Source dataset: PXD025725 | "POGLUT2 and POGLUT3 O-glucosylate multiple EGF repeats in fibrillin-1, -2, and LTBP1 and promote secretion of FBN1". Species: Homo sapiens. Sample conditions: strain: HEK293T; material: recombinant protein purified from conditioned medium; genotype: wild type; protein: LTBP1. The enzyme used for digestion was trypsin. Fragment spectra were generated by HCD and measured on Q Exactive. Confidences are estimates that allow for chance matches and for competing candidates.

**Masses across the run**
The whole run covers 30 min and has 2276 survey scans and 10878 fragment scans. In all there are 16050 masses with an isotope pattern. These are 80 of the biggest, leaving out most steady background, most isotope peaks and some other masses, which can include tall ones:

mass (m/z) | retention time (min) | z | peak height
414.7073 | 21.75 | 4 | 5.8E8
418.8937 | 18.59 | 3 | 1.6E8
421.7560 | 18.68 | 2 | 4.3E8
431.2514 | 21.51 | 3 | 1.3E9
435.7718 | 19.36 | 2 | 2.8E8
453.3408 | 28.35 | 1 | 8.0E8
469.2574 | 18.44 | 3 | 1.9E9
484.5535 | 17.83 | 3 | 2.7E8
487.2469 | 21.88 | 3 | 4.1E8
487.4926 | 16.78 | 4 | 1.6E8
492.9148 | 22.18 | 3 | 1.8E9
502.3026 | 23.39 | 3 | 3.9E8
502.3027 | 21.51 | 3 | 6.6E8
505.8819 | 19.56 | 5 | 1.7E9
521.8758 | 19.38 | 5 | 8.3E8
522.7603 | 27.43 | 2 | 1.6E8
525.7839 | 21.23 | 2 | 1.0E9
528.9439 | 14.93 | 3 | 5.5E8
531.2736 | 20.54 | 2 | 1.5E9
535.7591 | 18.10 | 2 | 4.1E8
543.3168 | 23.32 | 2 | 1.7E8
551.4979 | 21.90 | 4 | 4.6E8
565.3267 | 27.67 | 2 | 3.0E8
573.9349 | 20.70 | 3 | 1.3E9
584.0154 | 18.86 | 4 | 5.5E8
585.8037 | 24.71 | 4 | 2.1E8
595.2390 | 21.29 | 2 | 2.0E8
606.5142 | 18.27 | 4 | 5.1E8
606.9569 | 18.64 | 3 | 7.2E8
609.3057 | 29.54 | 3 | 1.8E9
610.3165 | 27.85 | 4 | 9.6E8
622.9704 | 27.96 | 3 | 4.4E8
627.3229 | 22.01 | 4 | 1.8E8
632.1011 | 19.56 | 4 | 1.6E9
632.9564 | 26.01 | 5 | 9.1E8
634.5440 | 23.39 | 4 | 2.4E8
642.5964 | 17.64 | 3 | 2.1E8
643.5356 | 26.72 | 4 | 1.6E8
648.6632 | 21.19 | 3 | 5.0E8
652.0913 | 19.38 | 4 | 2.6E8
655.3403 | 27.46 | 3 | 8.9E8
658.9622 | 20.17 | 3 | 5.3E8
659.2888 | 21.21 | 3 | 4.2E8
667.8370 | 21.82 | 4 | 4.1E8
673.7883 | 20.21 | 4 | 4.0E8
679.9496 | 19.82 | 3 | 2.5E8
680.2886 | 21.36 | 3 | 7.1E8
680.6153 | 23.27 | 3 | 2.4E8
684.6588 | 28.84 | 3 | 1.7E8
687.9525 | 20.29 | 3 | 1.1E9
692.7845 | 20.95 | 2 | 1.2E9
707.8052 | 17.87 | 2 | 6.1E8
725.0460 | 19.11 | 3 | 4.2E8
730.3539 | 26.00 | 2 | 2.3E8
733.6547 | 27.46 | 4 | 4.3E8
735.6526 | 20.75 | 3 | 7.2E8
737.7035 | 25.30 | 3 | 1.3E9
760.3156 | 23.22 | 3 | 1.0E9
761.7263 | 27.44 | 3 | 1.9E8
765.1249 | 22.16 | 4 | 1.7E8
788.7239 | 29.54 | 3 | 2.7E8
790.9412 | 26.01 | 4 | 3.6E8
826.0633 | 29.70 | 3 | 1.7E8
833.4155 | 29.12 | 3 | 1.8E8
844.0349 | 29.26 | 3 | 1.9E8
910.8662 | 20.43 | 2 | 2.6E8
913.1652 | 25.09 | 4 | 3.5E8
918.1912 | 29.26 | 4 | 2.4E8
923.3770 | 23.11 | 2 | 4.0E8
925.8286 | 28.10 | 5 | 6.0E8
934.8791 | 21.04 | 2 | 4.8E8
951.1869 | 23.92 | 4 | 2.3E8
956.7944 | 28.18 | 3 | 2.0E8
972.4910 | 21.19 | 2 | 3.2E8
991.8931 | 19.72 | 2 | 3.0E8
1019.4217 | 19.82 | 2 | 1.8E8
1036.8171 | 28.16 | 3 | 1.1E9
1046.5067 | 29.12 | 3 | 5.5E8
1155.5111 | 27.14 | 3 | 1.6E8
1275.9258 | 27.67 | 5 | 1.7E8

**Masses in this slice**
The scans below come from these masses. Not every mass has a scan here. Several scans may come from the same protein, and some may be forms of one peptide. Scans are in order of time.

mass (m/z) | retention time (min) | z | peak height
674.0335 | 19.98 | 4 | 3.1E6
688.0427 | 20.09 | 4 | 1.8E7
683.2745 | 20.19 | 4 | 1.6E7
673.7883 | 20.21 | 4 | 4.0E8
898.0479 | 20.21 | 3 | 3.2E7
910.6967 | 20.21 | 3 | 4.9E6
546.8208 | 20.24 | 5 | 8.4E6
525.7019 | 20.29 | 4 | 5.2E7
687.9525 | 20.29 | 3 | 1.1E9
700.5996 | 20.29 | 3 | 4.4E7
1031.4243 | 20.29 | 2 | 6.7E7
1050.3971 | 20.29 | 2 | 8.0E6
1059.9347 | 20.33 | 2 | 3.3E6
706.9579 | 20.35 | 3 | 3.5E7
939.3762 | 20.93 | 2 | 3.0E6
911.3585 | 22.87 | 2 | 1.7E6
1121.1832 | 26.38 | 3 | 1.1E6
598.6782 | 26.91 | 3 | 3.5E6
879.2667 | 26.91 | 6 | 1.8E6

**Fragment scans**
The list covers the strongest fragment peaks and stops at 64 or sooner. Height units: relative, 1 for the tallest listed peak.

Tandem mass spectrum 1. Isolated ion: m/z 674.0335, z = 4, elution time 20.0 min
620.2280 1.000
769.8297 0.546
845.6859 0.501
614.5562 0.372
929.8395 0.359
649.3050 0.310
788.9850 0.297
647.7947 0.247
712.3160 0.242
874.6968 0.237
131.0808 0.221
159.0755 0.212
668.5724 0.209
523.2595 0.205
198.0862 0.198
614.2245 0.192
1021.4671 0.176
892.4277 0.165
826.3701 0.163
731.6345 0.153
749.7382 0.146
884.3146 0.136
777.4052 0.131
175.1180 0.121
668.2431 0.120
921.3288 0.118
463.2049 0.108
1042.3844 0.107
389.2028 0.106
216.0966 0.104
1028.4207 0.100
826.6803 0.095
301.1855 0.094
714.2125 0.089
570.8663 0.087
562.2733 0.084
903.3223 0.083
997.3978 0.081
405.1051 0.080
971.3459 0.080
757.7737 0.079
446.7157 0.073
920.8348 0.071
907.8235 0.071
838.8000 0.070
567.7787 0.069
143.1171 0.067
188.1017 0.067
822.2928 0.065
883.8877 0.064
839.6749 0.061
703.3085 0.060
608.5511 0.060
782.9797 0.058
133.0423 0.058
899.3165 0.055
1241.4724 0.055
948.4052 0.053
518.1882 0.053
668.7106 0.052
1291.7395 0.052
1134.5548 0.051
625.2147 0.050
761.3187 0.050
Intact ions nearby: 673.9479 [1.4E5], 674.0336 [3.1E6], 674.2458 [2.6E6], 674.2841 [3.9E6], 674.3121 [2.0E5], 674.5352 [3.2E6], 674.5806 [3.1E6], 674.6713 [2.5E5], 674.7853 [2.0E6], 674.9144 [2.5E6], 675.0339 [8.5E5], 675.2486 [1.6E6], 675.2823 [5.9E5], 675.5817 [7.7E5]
Fragment matches: 175.1180 = y1 +R, 463.2049 = y3 +C(+57.02)Q, 562.2733 = y4 +V, 649.3050 = y5 +S, 777.4052 = y6 +K, 389.2028 = y6^2, 892.4277 = y7 +D, 446.7157 = y7^2, 1021.4671 = y8 +E, 1134.5548 = y9 +L, 567.7787 = y9^2, 647.7947 = y10^2 +C(+57.02), 712.3160 = y11^2 +E, 769.8297 = y12^2 +N(+0.98), 826.3701 = y13^2 +I, 883.8877 = y14^2 +D, 948.4052 = y15^2 +E, 1028.4207 = y16^2 +C(+57.02), 731.6345 = y17^3 +H, 788.9850 = y19^3 +GD, 826.6803 = y20^3 +L, 845.6859 = y21^3 +G, 874.6968 = y22^3 +S, 159.0755 = b2 +AS, 216.0966 = b3 +G, 1042.3844 = b10, 703.3085 = y11-18^2, 761.3187 = y12-17^2, 198.0862 = b3-18, 131.0808 = a2, 188.1017 = a3, 405.1051 = internal-C(+57.02)ED, 518.1882 = internal-C(+57.02)EDI, 133.0423 = immonium C(cam)
Top candidate: ASGLGDHC(+57.02)EDIN(+0.98)EC(+57.02)LEDKSVC(+57.02)QR
Estimated confidence: 99%
Could also be: n/a

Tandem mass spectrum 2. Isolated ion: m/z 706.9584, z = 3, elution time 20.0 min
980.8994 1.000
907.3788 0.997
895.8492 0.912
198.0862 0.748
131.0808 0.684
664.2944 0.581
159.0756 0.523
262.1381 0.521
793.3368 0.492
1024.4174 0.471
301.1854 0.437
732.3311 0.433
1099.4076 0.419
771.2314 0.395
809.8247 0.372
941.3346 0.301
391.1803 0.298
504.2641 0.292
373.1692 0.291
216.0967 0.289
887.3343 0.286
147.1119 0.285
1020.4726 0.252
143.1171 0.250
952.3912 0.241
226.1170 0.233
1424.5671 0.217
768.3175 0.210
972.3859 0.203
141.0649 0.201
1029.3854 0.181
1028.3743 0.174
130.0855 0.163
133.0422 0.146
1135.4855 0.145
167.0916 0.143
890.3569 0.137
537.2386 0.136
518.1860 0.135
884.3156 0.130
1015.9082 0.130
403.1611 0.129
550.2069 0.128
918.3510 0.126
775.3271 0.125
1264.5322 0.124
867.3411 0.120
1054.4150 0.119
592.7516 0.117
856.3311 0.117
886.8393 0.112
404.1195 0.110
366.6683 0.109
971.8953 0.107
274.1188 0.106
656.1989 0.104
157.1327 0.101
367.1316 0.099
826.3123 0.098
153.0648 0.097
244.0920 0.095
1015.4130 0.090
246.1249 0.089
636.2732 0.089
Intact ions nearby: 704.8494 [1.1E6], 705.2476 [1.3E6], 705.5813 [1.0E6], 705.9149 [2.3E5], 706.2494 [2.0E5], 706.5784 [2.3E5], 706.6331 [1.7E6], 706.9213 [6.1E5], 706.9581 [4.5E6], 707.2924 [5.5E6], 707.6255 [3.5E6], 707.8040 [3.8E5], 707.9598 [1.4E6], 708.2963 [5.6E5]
Fragment matches: 147.1119 = y1 +K, 262.1381 = y2 +D, 391.1803 = y3 +E, 504.2641 = y4 +L, 664.2944 = y5 +C(+57.02), 793.3368 = y6 +E, 907.3788 = y7 +N, 1135.4855 = y9 +DI, 1264.5322 = y10 +E, 1424.5671 = y11 +C(+57.02), 809.8247 = y12^2 +H(+57.02), 867.3411 = y13^2 +D, 895.8492 = y14^2 +G, 952.3912 = y15^2 +L, 980.8994 = y16^2 +G, 1024.4174 = y17^2 +S, 159.0756 = b2 +AS, 216.0967 = b3 +G, 1099.4076 = b10, 550.2069 = b10^2, 130.0855 = y1-17, 373.1692 = y3-18, 775.3271 = y6-18, 890.3569 = y7-17, 886.8393 = y14-18^2, 887.3343 = y14-17^2, 971.8953 = y16-18^2, 972.3859 = y16-17^2, 1015.4130 = y17-18^2, 1015.9082 = y17-17^2, 141.0649 = b2-18, 198.0862 = b3-18, 856.3311 = b15-17^2, 131.0808 = a2, 244.0920 = internal-NE, 246.1249 = internal-C(+57.02)L-28, 274.1188 = internal-C(+57.02)L, 367.1316 = internal-GDH(+57.02), 403.1611 = internal-EC(+57.02)L, 404.1195 = internal-NEC(+57.02), 518.1860 = internal-C(+57.02)EDI, 133.0422 = immonium C(cam)
Top candidate: ASGLGDH(+57.02)C(+57.02)EDINEC(+57.02)LEDK
Estimated confidence: 90%
Could also be: n/a

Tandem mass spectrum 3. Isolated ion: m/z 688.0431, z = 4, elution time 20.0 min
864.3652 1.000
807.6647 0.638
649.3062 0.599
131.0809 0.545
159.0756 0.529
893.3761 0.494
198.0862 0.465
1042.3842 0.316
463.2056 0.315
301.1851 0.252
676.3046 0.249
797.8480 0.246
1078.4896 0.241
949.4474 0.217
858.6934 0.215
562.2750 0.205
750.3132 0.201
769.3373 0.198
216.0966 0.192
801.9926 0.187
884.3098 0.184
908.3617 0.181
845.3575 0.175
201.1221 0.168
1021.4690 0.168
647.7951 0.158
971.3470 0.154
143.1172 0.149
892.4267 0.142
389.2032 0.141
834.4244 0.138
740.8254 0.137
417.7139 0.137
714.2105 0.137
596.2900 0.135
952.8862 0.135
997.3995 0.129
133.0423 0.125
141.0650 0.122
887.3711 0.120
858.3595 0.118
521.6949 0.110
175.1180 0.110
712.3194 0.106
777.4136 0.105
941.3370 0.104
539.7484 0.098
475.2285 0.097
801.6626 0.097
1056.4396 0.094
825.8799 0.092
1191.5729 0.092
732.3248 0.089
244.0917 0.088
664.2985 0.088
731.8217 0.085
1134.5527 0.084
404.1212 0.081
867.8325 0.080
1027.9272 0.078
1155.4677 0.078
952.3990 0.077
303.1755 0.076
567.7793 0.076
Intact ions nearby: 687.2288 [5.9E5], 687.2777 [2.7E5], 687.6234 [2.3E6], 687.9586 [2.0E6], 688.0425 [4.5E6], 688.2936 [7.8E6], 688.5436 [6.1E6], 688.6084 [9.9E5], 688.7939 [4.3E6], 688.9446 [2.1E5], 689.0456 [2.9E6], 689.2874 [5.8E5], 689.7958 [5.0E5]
Relative to scan 1, the neutral mass is about 56.04 Da heavier. Shared peaks include scan 1's b2, b3, b10, y1, y3, y4 and y5. Shifted by that mass, divided by the ion's charge: scan 1's y12^2 to 797.8480, y16^2 to 1056.4396, y17^3 to 750.3132, y19^3 to 807.6647, y20^3 to 845.3575.
Fragment matches: 175.1180 = y1 +R, 303.1755 = y2 +Q, 463.2056 = y3 +C(+57.02), 562.2750 = y4 +V, 649.3062 = y5 +S, 834.4244 = y6 +K(+57.02), 417.7139 = y6^2, 949.4474 = y7 +D, 475.2285 = y7^2, 1078.4896 = y8 +E, 539.7484 = y8^2, 1191.5729 = y9 +L, 596.2900 = y9^2, 676.3046 = y10^2 +C(+57.02), 740.8254 = y11^2 +E, 797.8480 = y12^2 +N, 1056.4396 = y16^2, 750.3132 = y17^3 +H, 807.6647 = y19^3 +GD, 845.3575 = y20^3 +L, 864.3652 = y21^3 +G, 893.3761 = y22^3 +S, 159.0756 = b2 +AS, 216.0966 = b3 +G, 1042.3842 = b10, 521.6949 = b10^2, 1155.4677 = b11 +I, 731.8217 = y11-18^2, 141.0650 = b2-18, 198.0862 = b3-18, 131.0809 = a2, 244.0917 = internal-NE, 404.1212 = internal-NEC(+57.02), 133.0423 = immonium C(cam), 732.3248 = y11-18^2 iso1
Top candidate: ASGLGDHC(+57.02)EDINEC(+57.02)LEDK(+57.02)SVC(+57.02)QR
Estimated confidence: 70%
Could also be: n/a

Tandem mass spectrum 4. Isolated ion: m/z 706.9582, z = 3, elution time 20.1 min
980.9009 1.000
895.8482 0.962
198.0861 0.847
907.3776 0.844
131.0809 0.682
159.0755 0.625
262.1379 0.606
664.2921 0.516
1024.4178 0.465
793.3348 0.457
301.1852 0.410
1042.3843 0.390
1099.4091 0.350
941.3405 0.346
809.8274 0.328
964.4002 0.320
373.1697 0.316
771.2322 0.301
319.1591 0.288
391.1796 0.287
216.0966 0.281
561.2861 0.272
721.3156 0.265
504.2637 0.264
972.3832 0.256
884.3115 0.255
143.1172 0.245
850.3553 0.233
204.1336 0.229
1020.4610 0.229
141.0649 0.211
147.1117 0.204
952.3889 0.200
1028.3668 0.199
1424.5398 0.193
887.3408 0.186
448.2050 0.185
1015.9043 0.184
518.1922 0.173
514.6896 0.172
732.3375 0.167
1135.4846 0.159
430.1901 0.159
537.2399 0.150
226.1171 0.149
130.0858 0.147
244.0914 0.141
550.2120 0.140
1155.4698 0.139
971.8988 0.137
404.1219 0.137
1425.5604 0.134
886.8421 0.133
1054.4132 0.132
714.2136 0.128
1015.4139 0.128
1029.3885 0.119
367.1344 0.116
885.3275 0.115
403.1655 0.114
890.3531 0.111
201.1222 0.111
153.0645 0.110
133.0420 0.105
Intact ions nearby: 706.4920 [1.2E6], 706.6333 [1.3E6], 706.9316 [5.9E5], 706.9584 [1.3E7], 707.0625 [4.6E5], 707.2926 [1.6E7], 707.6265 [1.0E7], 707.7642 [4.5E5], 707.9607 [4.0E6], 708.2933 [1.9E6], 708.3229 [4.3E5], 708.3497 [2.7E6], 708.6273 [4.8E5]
Same precursor as scan 2 and at about the same time. Recurring here: that scan's y6, y7, y9, y12^2, y14^2, y15^2, y16^2 and y17^2.
Fragment matches: 147.1117 = y1 +K, 262.1379 = y2 +D, 391.1796 = y3 +E, 504.2637 = y4 +L, 664.2921 = y5 +C(+57.02), 793.3348 = y6 +E, 907.3776 = y7 +N, 1020.4610 = y8 +I, 1135.4846 = y9 +D, 809.8274 = y12^2 +H(+57.02)C(+57.02)E, 895.8482 = y14^2 +GD, 952.3889 = y15^2 +L, 980.9009 = y16^2 +G, 1024.4178 = y17^2 +S, 159.0755 = b2 +AS, 216.0966 = b3 +G, 1099.4091 = b10, 550.2120 = b10^2, 130.0858 = y1-17, 373.1697 = y3-18, 890.3531 = y7-17, 886.8421 = y14-18^2, 887.3408 = y14-17^2, 971.8988 = y16-18^2, 972.3832 = y16-17^2, 1015.4139 = y17-18^2, 1015.9043 = y17-17^2, 141.0649 = b2-18, 198.0861 = b3-18, 131.0809 = a2, 244.0914 = internal-NE, 367.1344 = internal-GDH(+57.02), 403.1655 = internal-EC(+57.02)L, 404.1219 = internal-NEC(+57.02), 518.1922 = internal-C(+57.02)EDI, 133.0420 = immonium C(cam)
Top candidate: ASGLGDH(+57.02)C(+57.02)EDINEC(+57.02)LEDK
Estimated confidence: 70%
Could also be: n/a

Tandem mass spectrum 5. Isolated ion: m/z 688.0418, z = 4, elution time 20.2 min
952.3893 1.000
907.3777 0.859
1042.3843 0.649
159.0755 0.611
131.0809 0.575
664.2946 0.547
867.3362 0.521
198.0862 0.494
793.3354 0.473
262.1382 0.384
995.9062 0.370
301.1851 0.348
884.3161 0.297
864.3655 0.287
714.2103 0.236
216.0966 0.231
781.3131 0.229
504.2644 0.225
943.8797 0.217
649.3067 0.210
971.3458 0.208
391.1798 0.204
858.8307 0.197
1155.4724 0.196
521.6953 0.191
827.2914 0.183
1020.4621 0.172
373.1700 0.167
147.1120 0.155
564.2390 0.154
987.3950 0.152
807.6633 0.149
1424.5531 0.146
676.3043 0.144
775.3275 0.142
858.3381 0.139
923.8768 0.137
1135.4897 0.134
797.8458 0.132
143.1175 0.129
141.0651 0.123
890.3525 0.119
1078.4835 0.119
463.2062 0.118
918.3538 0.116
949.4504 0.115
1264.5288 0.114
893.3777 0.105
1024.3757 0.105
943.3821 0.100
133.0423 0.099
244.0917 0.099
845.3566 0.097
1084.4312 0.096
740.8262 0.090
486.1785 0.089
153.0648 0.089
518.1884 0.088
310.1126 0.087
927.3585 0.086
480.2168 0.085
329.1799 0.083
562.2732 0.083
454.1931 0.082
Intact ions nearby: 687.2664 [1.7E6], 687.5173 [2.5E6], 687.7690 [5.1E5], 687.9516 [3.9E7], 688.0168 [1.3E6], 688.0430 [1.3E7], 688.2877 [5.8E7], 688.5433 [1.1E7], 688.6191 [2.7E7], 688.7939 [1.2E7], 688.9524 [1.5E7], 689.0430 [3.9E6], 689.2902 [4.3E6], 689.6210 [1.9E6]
Compared with scan 1, the neutral mass is about 56.03 Da heavier. The peaks in common include that scan's b2, b3, b10, y3, y4 and y5. Moved by the same mass, divided by the ion's charge: that scan's y12^2 to 797.8458, y19^3 to 807.6633, y20^3 to 845.3566, y21^3 to 864.3655, y22^3 to 893.3777.
Fragment matches: 463.2062 = y3 +C(+57.02)QR, 562.2732 = y4 +V, 649.3067 = y5 +S, 949.4504 = y7 +DK(+57.02), 1078.4835 = y8 +E, 676.3043 = y10^2 +C(+57.02)L, 740.8262 = y11^2 +E, 797.8458 = y12^2 +N, 807.6633 = y19^3, 845.3566 = y20^3 +L, 864.3655 = y21^3 +G, 893.3777 = y22^3 +S, 159.0755 = b2 +AS, 216.0966 = b3 +G, 329.1799 = b4 +L, 927.3585 = b9, 1042.3843 = b10 +D, 521.6953 = b10^2, 1155.4724 = b11 +I, 141.0651 = b2-18, 198.0862 = b3-18, 1024.3757 = b10-18, 131.0809 = a2, 301.1851 = a4, 310.1126 = internal-GDH, 518.1884 = internal-C(+57.02)EDI, 133.0423 = immonium C(cam)
Top candidate: ASGLGDHC(+57.02)EDINEC(+57.02)LEDK(+57.02)SVC(+57.02)QR
Estimated confidence: 60%
Could also be: ASGLGDHC(+57.02)EDINEC(+57.02)LED(+57.02)KSVC(+57.02)QR (15%)
These differ only in where the modification sits.

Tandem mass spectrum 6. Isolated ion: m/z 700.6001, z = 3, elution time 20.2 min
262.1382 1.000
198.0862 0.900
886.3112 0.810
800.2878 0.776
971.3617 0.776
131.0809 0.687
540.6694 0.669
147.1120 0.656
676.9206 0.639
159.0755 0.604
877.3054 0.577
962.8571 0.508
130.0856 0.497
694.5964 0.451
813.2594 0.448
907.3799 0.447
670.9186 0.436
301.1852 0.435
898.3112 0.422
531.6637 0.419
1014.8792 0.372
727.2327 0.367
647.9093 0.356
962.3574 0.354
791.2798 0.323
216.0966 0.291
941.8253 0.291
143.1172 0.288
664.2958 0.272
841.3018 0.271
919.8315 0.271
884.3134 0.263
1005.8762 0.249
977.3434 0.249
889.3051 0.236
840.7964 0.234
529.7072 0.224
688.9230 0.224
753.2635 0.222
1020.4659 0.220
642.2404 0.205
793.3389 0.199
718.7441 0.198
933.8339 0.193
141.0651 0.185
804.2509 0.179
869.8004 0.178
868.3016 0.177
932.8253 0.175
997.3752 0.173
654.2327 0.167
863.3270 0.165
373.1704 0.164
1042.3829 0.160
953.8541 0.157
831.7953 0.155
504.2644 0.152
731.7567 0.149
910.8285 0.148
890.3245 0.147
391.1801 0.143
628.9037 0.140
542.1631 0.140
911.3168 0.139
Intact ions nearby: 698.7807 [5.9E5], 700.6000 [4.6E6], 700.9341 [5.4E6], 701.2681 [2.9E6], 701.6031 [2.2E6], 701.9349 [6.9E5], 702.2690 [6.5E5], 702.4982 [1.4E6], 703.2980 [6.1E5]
Against scan 2, this peptide measures about 19.07 Da lighter. Shared peaks include that scan's b3, y1, y2, y3, y4, y5, y6 and y7. Shifted by that mass, divided by the ion's charge: scan 2's b10^2 to 540.6694, y12^2 to 800.2878, y14^2 to 886.3112, y16^2 to 971.3617, y17^2 to 1014.8792.
Fragment matches: 147.1120 = y1 +K, 262.1382 = y2 +D, 391.1801 = y3 +E, 504.2644 = y4 +L, 664.2958 = y5 +C(+57.02), 793.3389 = y6 +E, 907.3799 = y7 +N, 1020.4659 = y8 +I, 731.7567 = y11^2 +C(+57.02)ED(+37.95), 800.2878 = y12^2 +H, 886.3112 = y14^2 +GD, 628.9037 = y15^3 +L, 971.3617 = y16^2 +G, 647.9093 = y16^3, 1014.8792 = y17^2 +S, 676.9206 = y17^3, 159.0755 = b2 +AS, 216.0966 = b3 +G, 540.6694 = b10^2, 654.2327 = b12^2 +IN, 919.8315 = b16^2, 977.3434 = b17^2 +D, 130.0856 = y1-17, 373.1704 = y3-18, 791.2798 = y12-18^2, 877.3054 = y14-18^2, 962.3574 = y16-18^2, 962.8571 = y16-17^2, 1005.8762 = y17-18^2, 141.0651 = b2-18, 198.0862 = b3-18, 531.6637 = b10-18^2, 910.8285 = b16-18^2, 911.3168 = b16-17^2, 131.0809 = a2, 694.5964 = precursor-18^3, 542.1631 = internal-DHC(+57.02)E
Top candidate: ASGLGDHC(+57.02)EDINEC(+57.02)LEDK with a calcium ion in place of two protons (+37.947 Da); the site is not settled
Estimated confidence: 90%
Could also be: n/a

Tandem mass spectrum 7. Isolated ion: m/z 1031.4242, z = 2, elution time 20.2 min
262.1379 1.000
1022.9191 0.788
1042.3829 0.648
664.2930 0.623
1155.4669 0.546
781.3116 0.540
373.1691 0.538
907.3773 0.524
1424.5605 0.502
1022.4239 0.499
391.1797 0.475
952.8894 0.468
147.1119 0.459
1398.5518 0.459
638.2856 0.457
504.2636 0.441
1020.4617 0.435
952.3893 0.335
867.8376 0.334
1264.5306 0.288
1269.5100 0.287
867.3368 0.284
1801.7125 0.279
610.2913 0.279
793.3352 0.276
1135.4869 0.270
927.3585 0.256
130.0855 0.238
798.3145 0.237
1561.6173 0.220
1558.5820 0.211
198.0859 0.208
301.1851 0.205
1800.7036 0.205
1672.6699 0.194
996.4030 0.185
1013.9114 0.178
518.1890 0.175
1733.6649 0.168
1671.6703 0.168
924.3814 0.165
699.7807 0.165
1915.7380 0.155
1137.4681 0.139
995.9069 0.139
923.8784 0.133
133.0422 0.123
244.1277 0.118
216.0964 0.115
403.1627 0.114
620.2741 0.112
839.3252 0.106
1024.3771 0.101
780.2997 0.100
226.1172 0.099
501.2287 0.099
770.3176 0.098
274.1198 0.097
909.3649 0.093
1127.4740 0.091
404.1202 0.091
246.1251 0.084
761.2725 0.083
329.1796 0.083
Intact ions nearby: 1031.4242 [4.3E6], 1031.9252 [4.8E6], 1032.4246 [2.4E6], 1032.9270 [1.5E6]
Compared with scan 2, the neutral mass is about 57.02 Da lighter. Shared peaks include that scan's y3, y4, y5, y6, y7, y9, y10 and y11. Moved by the same mass, divided by the ion's charge: scan 2's b10 to 1042.3829, y12^2 to 781.3116, y14^2 to 867.3368, y15^2 to 923.8784, y16^2 to 952.3893.
Fragment matches: 147.1119 = y1 +K, 262.1379 = y2 +D, 391.1797 = y3 +E, 504.2636 = y4 +L, 664.2930 = y5 +C(+57.02), 793.3352 = y6 +E, 907.3773 = y7 +N, 1020.4617 = y8 +I, 1135.4869 = y9 +D, 1264.5306 = y10 +E, 1424.5605 = y11 +C(+57.02), 1561.6173 = y12 +H, 781.3116 = y12^2, 1733.6649 = y14 +GD, 867.3368 = y14^2, 923.8784 = y15^2 +L, 952.3893 = y16^2 +G, 995.9069 = y17^2 +S, 216.0964 = b3 +ASG, 329.1796 = b4 +L, 501.2287 = b6 +GD, 638.2856 = b7 +H, 798.3145 = b8 +C(+57.02), 927.3585 = b9 +E, 1042.3829 = b10 +D, 1155.4669 = b11 +I, 1269.5100 = b12 +N, 1398.5518 = b13 +E, 699.7807 = b13^2, 1558.5820 = b14 +C(+57.02), 1671.6703 = b15 +L, 1800.7036 = b16 +E, 1915.7380 = b17 +D, 130.0855 = y1-17, 244.1277 = y2-18, 373.1691 = y3-18, 198.0859 = b3-18, 620.2741 = b7-18, 780.2997 = b8-18, 1024.3771 = b10-18, 301.1851 = a4, 610.2913 = a7, 770.3176 = a8, 1127.4740 = a11, 1022.4239 = precursor-18^2, 246.1251 = internal-C(+57.02)L-28, 274.1198 = internal-C(+57.02)L, 403.1627 = internal-EC(+57.02)L, 404.1202 = internal-NEC(+57.02), 518.1890 = internal-C(+57.02)EDI, 133.0422 = immonium C(cam), 867.8376 = y14^2 iso1, 924.3814 = y15^2 iso1, 952.8894 = y16^2 iso1, 996.4030 = y17^2 iso1, 1022.9191 = precursor-18^2 iso1, 1672.6699 = b15 iso1, 1801.7125 = b16 iso1
Top candidate: ASGLGDHC(+57.02)EDINEC(+57.02)LEDK
Estimated confidence: 99%
Could also be: n/a

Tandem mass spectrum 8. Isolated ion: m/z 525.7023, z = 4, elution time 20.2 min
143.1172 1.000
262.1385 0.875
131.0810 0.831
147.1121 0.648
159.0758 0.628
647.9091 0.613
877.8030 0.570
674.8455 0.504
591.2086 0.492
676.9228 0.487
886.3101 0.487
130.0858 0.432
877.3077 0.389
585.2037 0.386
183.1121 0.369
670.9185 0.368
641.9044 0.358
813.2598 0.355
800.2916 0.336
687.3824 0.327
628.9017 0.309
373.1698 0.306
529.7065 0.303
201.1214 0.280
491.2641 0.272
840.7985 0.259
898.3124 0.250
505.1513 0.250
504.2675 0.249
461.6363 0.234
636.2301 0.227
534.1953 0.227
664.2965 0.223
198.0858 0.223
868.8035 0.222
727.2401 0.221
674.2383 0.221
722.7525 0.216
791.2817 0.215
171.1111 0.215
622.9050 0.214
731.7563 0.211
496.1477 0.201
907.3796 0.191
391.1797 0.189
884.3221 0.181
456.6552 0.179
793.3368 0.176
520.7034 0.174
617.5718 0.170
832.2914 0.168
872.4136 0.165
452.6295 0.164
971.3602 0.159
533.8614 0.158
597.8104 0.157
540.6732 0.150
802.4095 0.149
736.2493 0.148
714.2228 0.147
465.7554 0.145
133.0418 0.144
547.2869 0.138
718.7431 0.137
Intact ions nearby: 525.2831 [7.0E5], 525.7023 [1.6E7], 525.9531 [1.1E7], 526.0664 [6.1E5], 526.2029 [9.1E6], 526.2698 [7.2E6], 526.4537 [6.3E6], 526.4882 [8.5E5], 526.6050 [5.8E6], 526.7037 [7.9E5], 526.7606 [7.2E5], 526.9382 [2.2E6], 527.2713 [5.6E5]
Same neutral mass as scan 6, in a different charge state and at about the same time. Shared peaks include scan 6's y7, y11^2, y12^2, y14^2, y15^3, y16^2, y16^3 and y17^3.
Fragment matches: 147.1121 = y1 +K, 262.1385 = y2 +D, 391.1797 = y3 +E, 504.2675 = y4 +L, 664.2965 = y5 +C(+57.02), 793.3368 = y6 +E, 907.3796 = y7 +N, 731.7563 = y11^2, 800.2916 = y12^2 +H, 533.8614 = y12^3, 886.3101 = y14^2 +GD, 591.2086 = y14^3, 628.9017 = y15^3 +L, 971.3602 = y16^2 +G, 647.9091 = y16^3, 676.9228 = y17^3 +S, 159.0758 = b2 +AS, 540.6732 = b10^2, 718.7431 = b13^2 +INE, 130.0858 = y1-17, 373.1698 = y3-18, 722.7525 = y11-18^2, 791.2817 = y12-18^2, 877.3077 = y14-18^2, 877.8030 = y14-17^2, 198.0858 = b3-18, 131.0810 = a2, 143.1172 = internal-GL-28, 171.1111 = internal-GL, 133.0418 = immonium C(cam), 534.1953 = y12^3 iso1
Top candidate: ASGLGDHC(+57.02)EDINEC(+57.02)LEDK + a calcium ion in place of two protons (+37.947 Da) (site open)
Estimated confidence: 90%
Could also be: n/a

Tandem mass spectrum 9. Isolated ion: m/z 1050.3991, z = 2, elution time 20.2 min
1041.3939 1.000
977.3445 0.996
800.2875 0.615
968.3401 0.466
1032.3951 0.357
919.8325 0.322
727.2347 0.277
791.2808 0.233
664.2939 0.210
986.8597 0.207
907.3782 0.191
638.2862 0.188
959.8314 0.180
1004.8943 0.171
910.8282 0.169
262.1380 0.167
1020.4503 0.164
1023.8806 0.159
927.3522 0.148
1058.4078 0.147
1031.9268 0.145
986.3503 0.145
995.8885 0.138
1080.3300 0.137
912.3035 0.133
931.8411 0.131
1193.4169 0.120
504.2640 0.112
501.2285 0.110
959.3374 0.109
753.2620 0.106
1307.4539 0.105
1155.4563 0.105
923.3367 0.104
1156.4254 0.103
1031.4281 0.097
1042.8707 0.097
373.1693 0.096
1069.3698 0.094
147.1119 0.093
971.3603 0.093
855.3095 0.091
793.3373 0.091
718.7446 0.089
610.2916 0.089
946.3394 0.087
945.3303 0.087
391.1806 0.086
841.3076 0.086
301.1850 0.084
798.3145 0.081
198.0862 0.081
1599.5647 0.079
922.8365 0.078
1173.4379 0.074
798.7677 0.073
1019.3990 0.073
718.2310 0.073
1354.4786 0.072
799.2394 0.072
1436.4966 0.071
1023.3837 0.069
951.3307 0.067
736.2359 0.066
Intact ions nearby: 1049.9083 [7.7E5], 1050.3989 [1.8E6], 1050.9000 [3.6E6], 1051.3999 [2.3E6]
Compared with scan 2, the neutral mass is about 19.07 Da lighter. The peaks in common include scan 2's y1, y2, y3, y4, y5, y6 and y7. Shifted by that mass, divided by the ion's charge: that scan's b10 to 1080.3300, y12^2 to 800.2875, y16^2 to 971.3603.
Fragment matches: 147.1119 = y1 +K, 262.1380 = y2 +D, 391.1806 = y3 +E, 504.2640 = y4 +L, 664.2939 = y5 +C(+57.02), 793.3373 = y6 +E, 907.3782 = y7 +N, 1020.4503 = y8 +I, 1173.4379 = y9 +D(+37.96), 1599.5647 = y12 +HC(+57.02)E, 800.2875 = y12^2, 971.3603 = y16^2, 501.2285 = b6, 638.2862 = b7 +H, 798.3145 = b8 +C(+57.02), 927.3522 = b9 +E, 1080.3300 = b10 +D(+37.96), 1193.4169 = b11 +I, 1307.4539 = b12 +N, 1436.4966 = b13 +E, 718.7446 = b13^2, 798.7677 = b14^2 +C(+57.02), 855.3095 = b15^2 +L, 919.8325 = b16^2 +E, 977.3445 = b17^2 +D, 373.1693 = y3-18, 1156.4254 = y9-17, 791.2808 = y12-18^2, 198.0862 = b3-18, 910.8282 = b16-18^2, 968.3401 = b17-18^2, 610.2916 = a7, 1041.3939 = precursor-18^2
Top candidate: ASGLGDHC(+57.02)EDINEC(+57.02)LEDK, carrying a potassium ion in place of a proton (+37.956 Da) at an undetermined site
Estimated confidence: 90%
Could also be: n/a

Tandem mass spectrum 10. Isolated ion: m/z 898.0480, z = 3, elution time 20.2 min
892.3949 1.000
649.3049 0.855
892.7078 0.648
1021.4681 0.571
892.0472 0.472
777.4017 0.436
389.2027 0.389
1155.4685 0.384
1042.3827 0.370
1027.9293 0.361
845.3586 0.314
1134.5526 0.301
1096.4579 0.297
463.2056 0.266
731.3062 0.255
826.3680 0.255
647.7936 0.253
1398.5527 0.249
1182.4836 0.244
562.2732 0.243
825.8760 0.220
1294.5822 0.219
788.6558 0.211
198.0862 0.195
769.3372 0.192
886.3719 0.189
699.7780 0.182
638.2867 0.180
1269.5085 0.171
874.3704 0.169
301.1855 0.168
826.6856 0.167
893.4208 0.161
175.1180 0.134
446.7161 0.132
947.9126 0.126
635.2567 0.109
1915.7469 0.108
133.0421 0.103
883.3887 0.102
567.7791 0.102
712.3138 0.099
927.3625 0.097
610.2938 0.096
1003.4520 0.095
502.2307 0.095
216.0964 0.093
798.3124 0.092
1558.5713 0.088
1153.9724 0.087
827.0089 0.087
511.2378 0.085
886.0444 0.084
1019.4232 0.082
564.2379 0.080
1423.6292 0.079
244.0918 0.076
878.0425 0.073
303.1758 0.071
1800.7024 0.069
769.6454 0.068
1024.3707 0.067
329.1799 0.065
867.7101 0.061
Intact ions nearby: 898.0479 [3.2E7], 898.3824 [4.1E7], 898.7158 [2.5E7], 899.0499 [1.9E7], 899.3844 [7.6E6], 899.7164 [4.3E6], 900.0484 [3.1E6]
Relative to scan 1, this peptide measures about 0.98 Da lighter. Recurring here: that scan's y6, y6^2, y7^2, y8, y9, y9^2, y10^2 and y11^2. Shifted by that mass, divided by the ion's charge: that scan's y12^2 to 769.3372, y13^2 to 825.8760, y14^2 to 883.3887, y15^2 to 947.9126, y16^2 to 1027.9293.
Fragment matches: 175.1180 = y1 +R, 303.1758 = y2 +Q, 463.2056 = y3 +C(+57.02), 562.2732 = y4 +V, 649.3049 = y5 +S, 777.4017 = y6 +K, 389.2027 = y6^2, 446.7161 = y7^2 +D, 1021.4681 = y8 +E, 511.2378 = y8^2, 1134.5526 = y9 +L, 567.7791 = y9^2, 1294.5822 = y10 +C(+57.02), 647.7936 = y10^2, 1423.6292 = y11 +E, 712.3138 = y11^2, 769.3372 = y12^2 +N, 825.8760 = y13^2 +I, 883.3887 = y14^2 +D, 947.9126 = y15^2 +E, 1027.9293 = y16^2 +C(+57.02), 1096.4579 = y17^2 +H, 1153.9724 = y18^2 +D, 1182.4836 = y19^2 +G, 845.3586 = y21^3 +GL, 874.3704 = y22^3 +S, 216.0964 = b3 +ASG, 329.1799 = b4 +L, 638.2867 = b7 +GDH, 798.3124 = b8 +C(+57.02), 927.3625 = b9 +E, 1042.3827 = b10 +D, 1155.4685 = b11 +I, 1269.5085 = b12 +N, 635.2567 = b12^2, 1398.5527 = b13 +E, 699.7780 = b13^2, 1558.5713 = b14 +C(+57.02), 1800.7024 = b16 +LE, 1915.7469 = b17 +D, 1003.4520 = y8-18, 502.2307 = y8-18^2, 1019.4232 = y16-17^2, 198.0862 = b3-18, 1024.3707 = b10-18, 301.1855 = a4, 610.2938 = a7, 892.0472 = precursor-18^3, 244.0918 = internal-NE, 133.0421 = immonium C(cam)
Top candidate: ASGLGDHC(+57.02)EDINEC(+57.02)LEDKSVC(+57.02)QR
Estimated confidence: 99%
Could also be: n/a

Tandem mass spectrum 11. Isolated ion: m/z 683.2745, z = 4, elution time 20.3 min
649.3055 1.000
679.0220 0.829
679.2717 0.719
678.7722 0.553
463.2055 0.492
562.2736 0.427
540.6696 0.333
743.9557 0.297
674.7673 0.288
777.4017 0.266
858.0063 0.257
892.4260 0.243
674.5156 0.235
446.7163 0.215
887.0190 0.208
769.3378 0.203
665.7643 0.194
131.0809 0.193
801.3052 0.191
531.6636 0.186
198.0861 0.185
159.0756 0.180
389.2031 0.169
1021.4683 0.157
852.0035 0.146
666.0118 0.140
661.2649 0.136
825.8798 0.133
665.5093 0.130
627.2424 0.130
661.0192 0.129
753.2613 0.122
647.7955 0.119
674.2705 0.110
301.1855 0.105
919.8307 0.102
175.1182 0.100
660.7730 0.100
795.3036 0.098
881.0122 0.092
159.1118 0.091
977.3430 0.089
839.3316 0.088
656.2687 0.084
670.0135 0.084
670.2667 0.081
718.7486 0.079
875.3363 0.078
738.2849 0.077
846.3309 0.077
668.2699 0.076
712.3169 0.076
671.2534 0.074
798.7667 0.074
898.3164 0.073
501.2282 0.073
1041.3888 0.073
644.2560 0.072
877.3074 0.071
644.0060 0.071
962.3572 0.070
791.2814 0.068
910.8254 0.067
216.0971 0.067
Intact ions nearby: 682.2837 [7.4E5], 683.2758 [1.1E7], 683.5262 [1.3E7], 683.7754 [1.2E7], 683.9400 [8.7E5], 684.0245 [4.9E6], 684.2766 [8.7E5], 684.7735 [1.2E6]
Relative to scan 10, the neutral mass is about 37.95 Da heavier. The peaks in common include scan 10's y6, y6^2, y7^2, y8, y10^2, y11^2, y12^2 and y13^2. Moved by the same mass, divided by the ion's charge: scan 10's b13^2 to 718.7486, y21^3 to 858.0063, y22^3 to 887.0190.
Fragment matches: 175.1182 = y1 +R, 463.2055 = y3 +C(+57.02)Q, 562.2736 = y4 +V, 649.3055 = y5 +S, 777.4017 = y6 +K, 389.2031 = y6^2, 892.4260 = y7 +D, 446.7163 = y7^2, 1021.4683 = y8 +E, 647.7955 = y10^2 +C(+57.02)L, 712.3169 = y11^2 +E, 769.3378 = y12^2 +N, 825.8798 = y13^2 +I, 743.9557 = y17^3, 801.3052 = y19^3 +GD, 858.0063 = y21^3 +GL, 887.0190 = y22^3 +S, 159.0756 = b2 +AS, 216.0971 = b3 +G, 501.2282 = b6 +LGD, 540.6696 = b10^2, 718.7486 = b13^2 +INE, 798.7667 = b14^2 +C(+57.02), 919.8307 = b16^2 +LE, 977.3430 = b17^2 +D, 1041.3888 = b18^2 +K, 198.0861 = b3-18, 531.6636 = b10-18^2, 910.8254 = b16-18^2, 131.0809 = a2, 678.7722 = precursor-18^4, 679.0220 = precursor-17^4, 679.2717 = precursor-17^4 iso1
Top candidate: ASGLGDHC(+57.02)EDINEC(+57.02)LEDKSVC(+57.02)QR and a calcium ion in place of two protons (+37.947 Da), position not fixed by the fragments
Estimated confidence: 90%
Could also be: n/a

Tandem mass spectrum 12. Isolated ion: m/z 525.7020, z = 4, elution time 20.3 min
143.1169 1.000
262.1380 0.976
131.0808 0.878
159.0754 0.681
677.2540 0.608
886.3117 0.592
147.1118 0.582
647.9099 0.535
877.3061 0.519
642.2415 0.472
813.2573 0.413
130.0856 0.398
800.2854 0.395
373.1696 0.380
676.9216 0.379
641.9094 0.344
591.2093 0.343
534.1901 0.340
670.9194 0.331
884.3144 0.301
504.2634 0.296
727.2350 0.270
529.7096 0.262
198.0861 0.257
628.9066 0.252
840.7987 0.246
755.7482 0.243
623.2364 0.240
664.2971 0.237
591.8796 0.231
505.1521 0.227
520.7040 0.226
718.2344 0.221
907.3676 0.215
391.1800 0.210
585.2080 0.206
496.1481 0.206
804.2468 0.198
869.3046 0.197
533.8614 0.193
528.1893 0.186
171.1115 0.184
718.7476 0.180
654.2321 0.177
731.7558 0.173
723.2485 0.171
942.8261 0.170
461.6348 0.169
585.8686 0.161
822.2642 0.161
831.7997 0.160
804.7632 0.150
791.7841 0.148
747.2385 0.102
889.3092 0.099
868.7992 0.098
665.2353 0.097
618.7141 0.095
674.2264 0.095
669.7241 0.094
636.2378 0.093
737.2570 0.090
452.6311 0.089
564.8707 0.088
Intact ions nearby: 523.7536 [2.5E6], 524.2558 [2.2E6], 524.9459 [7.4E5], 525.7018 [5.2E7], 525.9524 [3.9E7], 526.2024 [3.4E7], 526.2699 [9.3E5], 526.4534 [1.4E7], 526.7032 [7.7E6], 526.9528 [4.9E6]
Same neutral mass as scan 6, in a different charge state and at about the same time. A modification may sit on another residue here, which would move the fragments between the two sites. The peaks in common include scan 6's y4, y5, y11^2, y12^2, y14^2, y15^3, y16^3 and y17^3.
Fragment matches: 147.1118 = y1 +K, 262.1380 = y2 +D, 391.1800 = y3 +E, 504.2634 = y4 +L, 664.2971 = y5 +C(+57.02), 731.7558 = y11^2, 800.2854 = y12^2 +H, 533.8614 = y12^3, 886.3117 = y14^2 +GD, 591.2093 = y14^3, 628.9066 = y15^3 +L, 647.9099 = y16^3 +G, 676.9216 = y17^3 +S, 159.0754 = b2 +AS, 654.2321 = b12^2, 718.7476 = b13^2 +E, 130.0856 = y1-17, 373.1696 = y3-18, 723.2485 = y11-17^2, 877.3061 = y14-18^2, 198.0861 = b3-18, 131.0808 = a2, 143.1169 = internal-GL-28, 171.1115 = internal-GL, 677.2540 = y17^3 iso1
Top candidate: ASGLGDHC(+57.02)EDINEC(+57.02)LEDK, carrying a calcium ion in place of two protons (+37.947 Da) at an undetermined site
Estimated confidence: 90%
Could also be: n/a

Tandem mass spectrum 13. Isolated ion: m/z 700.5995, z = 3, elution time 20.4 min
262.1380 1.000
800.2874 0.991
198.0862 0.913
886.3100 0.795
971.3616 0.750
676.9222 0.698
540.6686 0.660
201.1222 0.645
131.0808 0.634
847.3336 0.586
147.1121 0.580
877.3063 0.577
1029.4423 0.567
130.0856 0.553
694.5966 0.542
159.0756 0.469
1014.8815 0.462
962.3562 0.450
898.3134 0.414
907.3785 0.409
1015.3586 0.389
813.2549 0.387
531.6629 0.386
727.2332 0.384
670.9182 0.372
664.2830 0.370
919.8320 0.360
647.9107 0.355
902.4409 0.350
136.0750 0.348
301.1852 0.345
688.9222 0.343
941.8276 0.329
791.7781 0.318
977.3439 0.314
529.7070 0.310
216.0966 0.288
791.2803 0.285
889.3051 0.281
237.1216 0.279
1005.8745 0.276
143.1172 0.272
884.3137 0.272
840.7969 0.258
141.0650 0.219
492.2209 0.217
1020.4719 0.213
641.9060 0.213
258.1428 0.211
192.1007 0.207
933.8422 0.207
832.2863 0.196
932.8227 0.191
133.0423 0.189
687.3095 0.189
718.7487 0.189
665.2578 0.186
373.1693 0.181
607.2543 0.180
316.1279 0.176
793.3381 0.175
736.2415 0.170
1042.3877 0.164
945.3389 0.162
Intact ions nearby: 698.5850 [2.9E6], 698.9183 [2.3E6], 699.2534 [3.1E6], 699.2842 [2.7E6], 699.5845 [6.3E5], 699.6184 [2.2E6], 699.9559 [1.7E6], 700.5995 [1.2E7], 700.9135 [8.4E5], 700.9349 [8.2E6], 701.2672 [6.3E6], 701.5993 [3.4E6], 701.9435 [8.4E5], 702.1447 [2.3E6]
Same precursor as scan 6 and at about the same time. A modification may sit on another residue here, which would move the fragments between the two sites. Recurring here: scan 6's y6, y7, y12^2, y14^2, y16^2, y16^3, y17^2 and y17^3.
Fragment matches: 147.1121 = y1 +K, 262.1380 = y2 +D, 793.3381 = y6, 907.3785 = y7 +N, 800.2874 = y12^2, 886.3100 = y14^2 +GD, 971.3616 = y16^2 +GL, 647.9107 = y16^3, 1014.8815 = y17^2 +S, 676.9222 = y17^3, 159.0756 = b2 +AS, 216.0966 = b3 +G, 540.6686 = b10^2, 718.7487 = b13^2 +INE, 919.8320 = b16^2 +C(+57.02)LE, 977.3439 = b17^2 +D, 130.0856 = y1-17, 373.1693 = y3-18, 791.2803 = y12-18^2, 791.7781 = y12-17^2, 877.3063 = y14-18^2, 933.8422 = y15-18^2, 962.3562 = y16-18^2, 1005.8745 = y17-18^2, 141.0650 = b2-18, 198.0862 = b3-18, 531.6629 = b10-18^2, 131.0808 = a2, 694.5966 = precursor-18^3, 258.1428 = internal-SGL, 133.0423 = immonium C(cam)
Top candidate: ASGLGDHC(+57.02)EDINEC(+57.02)LEDK with a calcium ion in place of two protons (+37.947 Da) (unlocalised)
Estimated confidence: 90%
Could also be: n/a

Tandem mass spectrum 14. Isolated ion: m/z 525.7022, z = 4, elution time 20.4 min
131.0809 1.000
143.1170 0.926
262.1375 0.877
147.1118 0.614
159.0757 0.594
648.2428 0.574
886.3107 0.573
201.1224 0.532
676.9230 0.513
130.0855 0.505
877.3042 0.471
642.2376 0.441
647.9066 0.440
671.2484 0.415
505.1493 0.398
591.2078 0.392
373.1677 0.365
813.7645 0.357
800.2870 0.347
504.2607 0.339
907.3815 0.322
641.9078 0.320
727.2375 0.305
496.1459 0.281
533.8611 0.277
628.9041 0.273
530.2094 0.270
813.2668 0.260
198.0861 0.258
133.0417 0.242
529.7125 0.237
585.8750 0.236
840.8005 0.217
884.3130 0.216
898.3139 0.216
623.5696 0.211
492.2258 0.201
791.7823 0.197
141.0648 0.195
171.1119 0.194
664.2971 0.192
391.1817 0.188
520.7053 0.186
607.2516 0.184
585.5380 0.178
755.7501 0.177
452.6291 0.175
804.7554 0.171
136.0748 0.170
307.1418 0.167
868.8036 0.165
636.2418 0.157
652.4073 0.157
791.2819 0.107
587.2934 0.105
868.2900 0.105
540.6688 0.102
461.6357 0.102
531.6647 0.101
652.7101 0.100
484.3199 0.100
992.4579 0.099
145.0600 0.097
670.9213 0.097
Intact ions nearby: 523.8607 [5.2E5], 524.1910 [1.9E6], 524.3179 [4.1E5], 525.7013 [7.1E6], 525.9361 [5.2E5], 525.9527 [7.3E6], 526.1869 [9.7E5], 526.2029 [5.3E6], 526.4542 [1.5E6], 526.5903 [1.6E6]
Same precursor as scan 8 and at about the same time. A modification may sit on another residue here, which would move the fragments between the two sites. Recurring here: scan 8's y7, y12^2, y12^3, y14^2, y14^3, y15^3, y16^3 and y17^3.
Fragment matches: 147.1118 = y1 +K, 262.1375 = y2 +D, 391.1817 = y3 +E, 504.2607 = y4 +L, 664.2971 = y5 +C(+57.02), 907.3815 = y7 +NE, 800.2870 = y12^2, 533.8611 = y12^3, 886.3107 = y14^2 +GD, 591.2078 = y14^3, 628.9041 = y15^3 +L, 647.9066 = y16^3 +G, 676.9230 = y17^3 +S, 159.0757 = b2 +AS, 540.6688 = b10^2, 130.0855 = y1-17, 373.1677 = y3-18, 791.2819 = y12-18^2, 791.7823 = y12-17^2, 877.3042 = y14-18^2, 141.0648 = b2-18, 198.0861 = b3-18, 531.6647 = b10-18^2, 131.0809 = a2, 143.1170 = internal-GL-28, 145.0600 = internal-SG, 171.1119 = internal-GL, 133.0417 = immonium C(cam), 648.2428 = y16^3 iso1
Top candidate: ASGLGDHC(+57.02)EDINEC(+57.02)LEDK and a calcium ion in place of two protons (+37.947 Da), position not fixed by the fragments
Estimated confidence: 90%
Could also be: n/a

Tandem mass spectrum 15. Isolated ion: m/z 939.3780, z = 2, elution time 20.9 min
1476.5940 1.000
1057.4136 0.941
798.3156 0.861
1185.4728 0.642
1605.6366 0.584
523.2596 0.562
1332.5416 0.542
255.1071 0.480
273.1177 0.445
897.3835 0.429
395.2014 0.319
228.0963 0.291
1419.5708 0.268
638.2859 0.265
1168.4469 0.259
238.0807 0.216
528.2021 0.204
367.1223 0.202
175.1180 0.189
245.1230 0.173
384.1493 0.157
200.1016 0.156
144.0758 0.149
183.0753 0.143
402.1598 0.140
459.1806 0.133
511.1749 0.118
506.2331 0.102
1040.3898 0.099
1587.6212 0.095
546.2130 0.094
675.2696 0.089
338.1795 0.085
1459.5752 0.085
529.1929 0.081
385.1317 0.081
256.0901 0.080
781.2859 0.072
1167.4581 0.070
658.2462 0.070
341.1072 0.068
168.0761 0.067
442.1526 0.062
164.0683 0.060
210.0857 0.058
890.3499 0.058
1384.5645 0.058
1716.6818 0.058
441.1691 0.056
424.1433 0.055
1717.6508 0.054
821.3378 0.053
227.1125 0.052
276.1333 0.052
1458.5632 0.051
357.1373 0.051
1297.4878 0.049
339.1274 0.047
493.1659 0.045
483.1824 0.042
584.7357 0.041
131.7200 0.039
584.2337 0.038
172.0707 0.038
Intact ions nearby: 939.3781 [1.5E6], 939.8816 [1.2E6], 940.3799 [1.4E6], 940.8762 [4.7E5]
Fragment matches: 175.1180 = y1 +R, 338.1795 = y2 +Y, 395.2014 = y3 +G, 523.2596 = y4 +Q, 638.2859 = y5 +D, 798.3156 = y6 +C(+57.02), 897.3835 = y7 +V, 1057.4136 = y8 +C(+57.02), 1185.4728 = y9 +Q, 1332.5416 = y10 +F, 1419.5708 = y11 +S, 1476.5940 = y12 +G, 1605.6366 = y13 +E, 172.0707 = b1 +(+57.02)-N, 273.1177 = b2 +T, 402.1598 = b3 +E, 459.1806 = b4 +G, 546.2130 = b5 +S, 821.3378 = b7 +FQ, 506.2331 = y4-17, 781.2859 = y6-17, 1040.3898 = y8-17, 1167.4581 = y9-18, 1168.4469 = y9-17, 584.2337 = y9-18^2, 1459.5752 = y12-17, 1587.6212 = y13-18, 255.1071 = b2-18, 256.0901 = b2-17, 384.1493 = b3-18, 385.1317 = b3-17, 441.1691 = b4-18, 442.1526 = b4-17, 528.2021 = b5-18, 675.2696 = b6-18, 144.0758 = a1, 245.1230 = a2, 276.1333 = internal-FQ, 584.7357 = y9-18^2 iso1
Top candidate: (+57.02)-NTEGSFQC(+57.02)VC(+57.02)DQGYR
Estimated confidence: 80%
Could also be: n/a

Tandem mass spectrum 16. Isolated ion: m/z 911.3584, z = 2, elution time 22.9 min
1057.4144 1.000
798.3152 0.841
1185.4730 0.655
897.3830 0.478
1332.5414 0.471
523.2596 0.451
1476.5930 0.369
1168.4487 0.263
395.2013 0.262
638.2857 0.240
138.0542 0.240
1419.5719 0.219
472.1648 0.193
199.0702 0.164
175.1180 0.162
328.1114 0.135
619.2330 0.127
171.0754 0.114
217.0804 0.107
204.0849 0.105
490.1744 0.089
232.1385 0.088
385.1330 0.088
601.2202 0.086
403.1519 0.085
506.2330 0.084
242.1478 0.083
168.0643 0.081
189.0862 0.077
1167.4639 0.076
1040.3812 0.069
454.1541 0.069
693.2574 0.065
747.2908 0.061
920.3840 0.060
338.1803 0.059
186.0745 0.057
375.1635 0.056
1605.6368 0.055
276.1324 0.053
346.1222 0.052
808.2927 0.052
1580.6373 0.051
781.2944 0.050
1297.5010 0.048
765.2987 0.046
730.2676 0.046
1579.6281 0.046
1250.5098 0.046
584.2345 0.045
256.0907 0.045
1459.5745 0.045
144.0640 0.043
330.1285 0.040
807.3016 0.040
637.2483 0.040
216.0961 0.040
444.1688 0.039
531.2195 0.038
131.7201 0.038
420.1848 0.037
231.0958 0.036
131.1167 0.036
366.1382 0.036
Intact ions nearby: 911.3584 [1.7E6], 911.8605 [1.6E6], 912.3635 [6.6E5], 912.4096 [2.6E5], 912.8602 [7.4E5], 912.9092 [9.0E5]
Fragment matches: 175.1180 = y1 +R, 338.1803 = y2 +Y, 395.2013 = y3 +G, 523.2596 = y4 +Q, 638.2857 = y5 +D, 798.3152 = y6 +C(+57.02), 897.3830 = y7 +V, 1057.4144 = y8 +C(+57.02), 1185.4730 = y9 +Q, 1332.5414 = y10 +F, 1419.5719 = y11 +S, 1476.5930 = y12 +G, 1605.6368 = y13 +E, 217.0804 = b2 +N(+0.98)T, 346.1222 = b3 +E, 490.1744 = b5 +GS, 637.2483 = b6 +F, 765.2987 = b7 +Q, 506.2330 = y4-17, 781.2944 = y6-17, 1040.3812 = y8-17, 1167.4639 = y9-18, 1168.4487 = y9-17, 584.2345 = y9-18^2, 1459.5745 = y12-17, 199.0702 = b2-18, 328.1114 = b3-18, 385.1330 = b4-18, 472.1648 = b5-18, 619.2330 = b6-18, 747.2908 = b7-18, 189.0862 = a2, 231.0958 = internal-TE, 276.1324 = internal-FQ, 420.1848 = internal-GSFQ
Top candidate: N(+0.98)TEGSFQC(+57.02)VC(+57.02)DQGYR
Estimated confidence: 99%
Could also be: n/a

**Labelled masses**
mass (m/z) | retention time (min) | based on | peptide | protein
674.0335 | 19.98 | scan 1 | ASGLGDHC(+57.02)EDIN(+0.98)EC(+57.02)LEDKSVC(+57.02)QR | LTBP1
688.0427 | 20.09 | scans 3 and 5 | ASGLGDHC(+57.02)EDINEC(+57.02)LEDK(+57.02)SVC(+57.02)QR (uncertain) | LTBP1, if the peptide is right
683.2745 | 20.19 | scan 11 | ASGLGDHC(+57.02)EDINEC(+57.02)LEDKSVC(+57.02)QR plus a calcium ion in place of two protons (+37.947 Da), site not determined | LTBP1
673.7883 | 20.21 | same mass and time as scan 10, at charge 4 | ASGLGDHC(+57.02)EDINEC(+57.02)LEDKSVC(+57.02)QR | LTBP1
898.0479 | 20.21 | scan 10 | ASGLGDHC(+57.02)EDINEC(+57.02)LEDKSVC(+57.02)QR | LTBP1
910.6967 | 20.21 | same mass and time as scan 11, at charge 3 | ASGLGDHC(+57.02)EDINEC(+57.02)LEDKSVC(+57.02)QR with a calcium ion in place of two protons (+37.947 Da); the site is not settled | LTBP1
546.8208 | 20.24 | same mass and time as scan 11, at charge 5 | ASGLGDHC(+57.02)EDINEC(+57.02)LEDKSVC(+57.02)QR with a calcium ion in place of two protons (+37.947 Da); the site is not settled | LTBP1
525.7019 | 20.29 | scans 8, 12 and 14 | ASGLGDHC(+57.02)EDINEC(+57.02)LEDK + a calcium ion in place of two protons (+37.947 Da) (site open) | LTBP1
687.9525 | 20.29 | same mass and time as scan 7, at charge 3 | ASGLGDHC(+57.02)EDINEC(+57.02)LEDK | LTBP1
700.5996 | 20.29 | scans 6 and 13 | ASGLGDHC(+57.02)EDINEC(+57.02)LEDK plus a calcium ion in place of two protons (+37.947 Da), site not determined | LTBP1
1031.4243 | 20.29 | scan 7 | ASGLGDHC(+57.02)EDINEC(+57.02)LEDK | LTBP1
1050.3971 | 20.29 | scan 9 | ASGLGDHC(+57.02)EDINEC(+57.02)LEDK + a potassium ion in place of a proton (+37.956 Da) (site open) | LTBP1
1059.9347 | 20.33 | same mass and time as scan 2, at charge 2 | ASGLGDH(+57.02)C(+57.02)EDINEC(+57.02)LEDK | LTBP1
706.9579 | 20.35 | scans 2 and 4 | ASGLGDH(+57.02)C(+57.02)EDINEC(+57.02)LEDK | LTBP1
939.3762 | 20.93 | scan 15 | (+57.02)-NTEGSFQC(+57.02)VC(+57.02)DQGYR (uncertain) | LTBP1, if the peptide is right
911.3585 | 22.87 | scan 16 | N(+0.98)TEGSFQC(+57.02)VC(+57.02)DQGYR | LTBP1
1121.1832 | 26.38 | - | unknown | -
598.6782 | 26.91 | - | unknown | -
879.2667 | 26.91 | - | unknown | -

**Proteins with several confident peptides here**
- Scans 1, 2, 6, 7, 8, 9, 10, 11, 12, 13, 14 and 16: 3 peptides of Latent-transforming growth factor beta-binding protein 1 (LTBP1, Q14766). These scans cover residues 1137-1174 of its 1721 residues. Scans 3, 4, 5 and 15 may belong here too.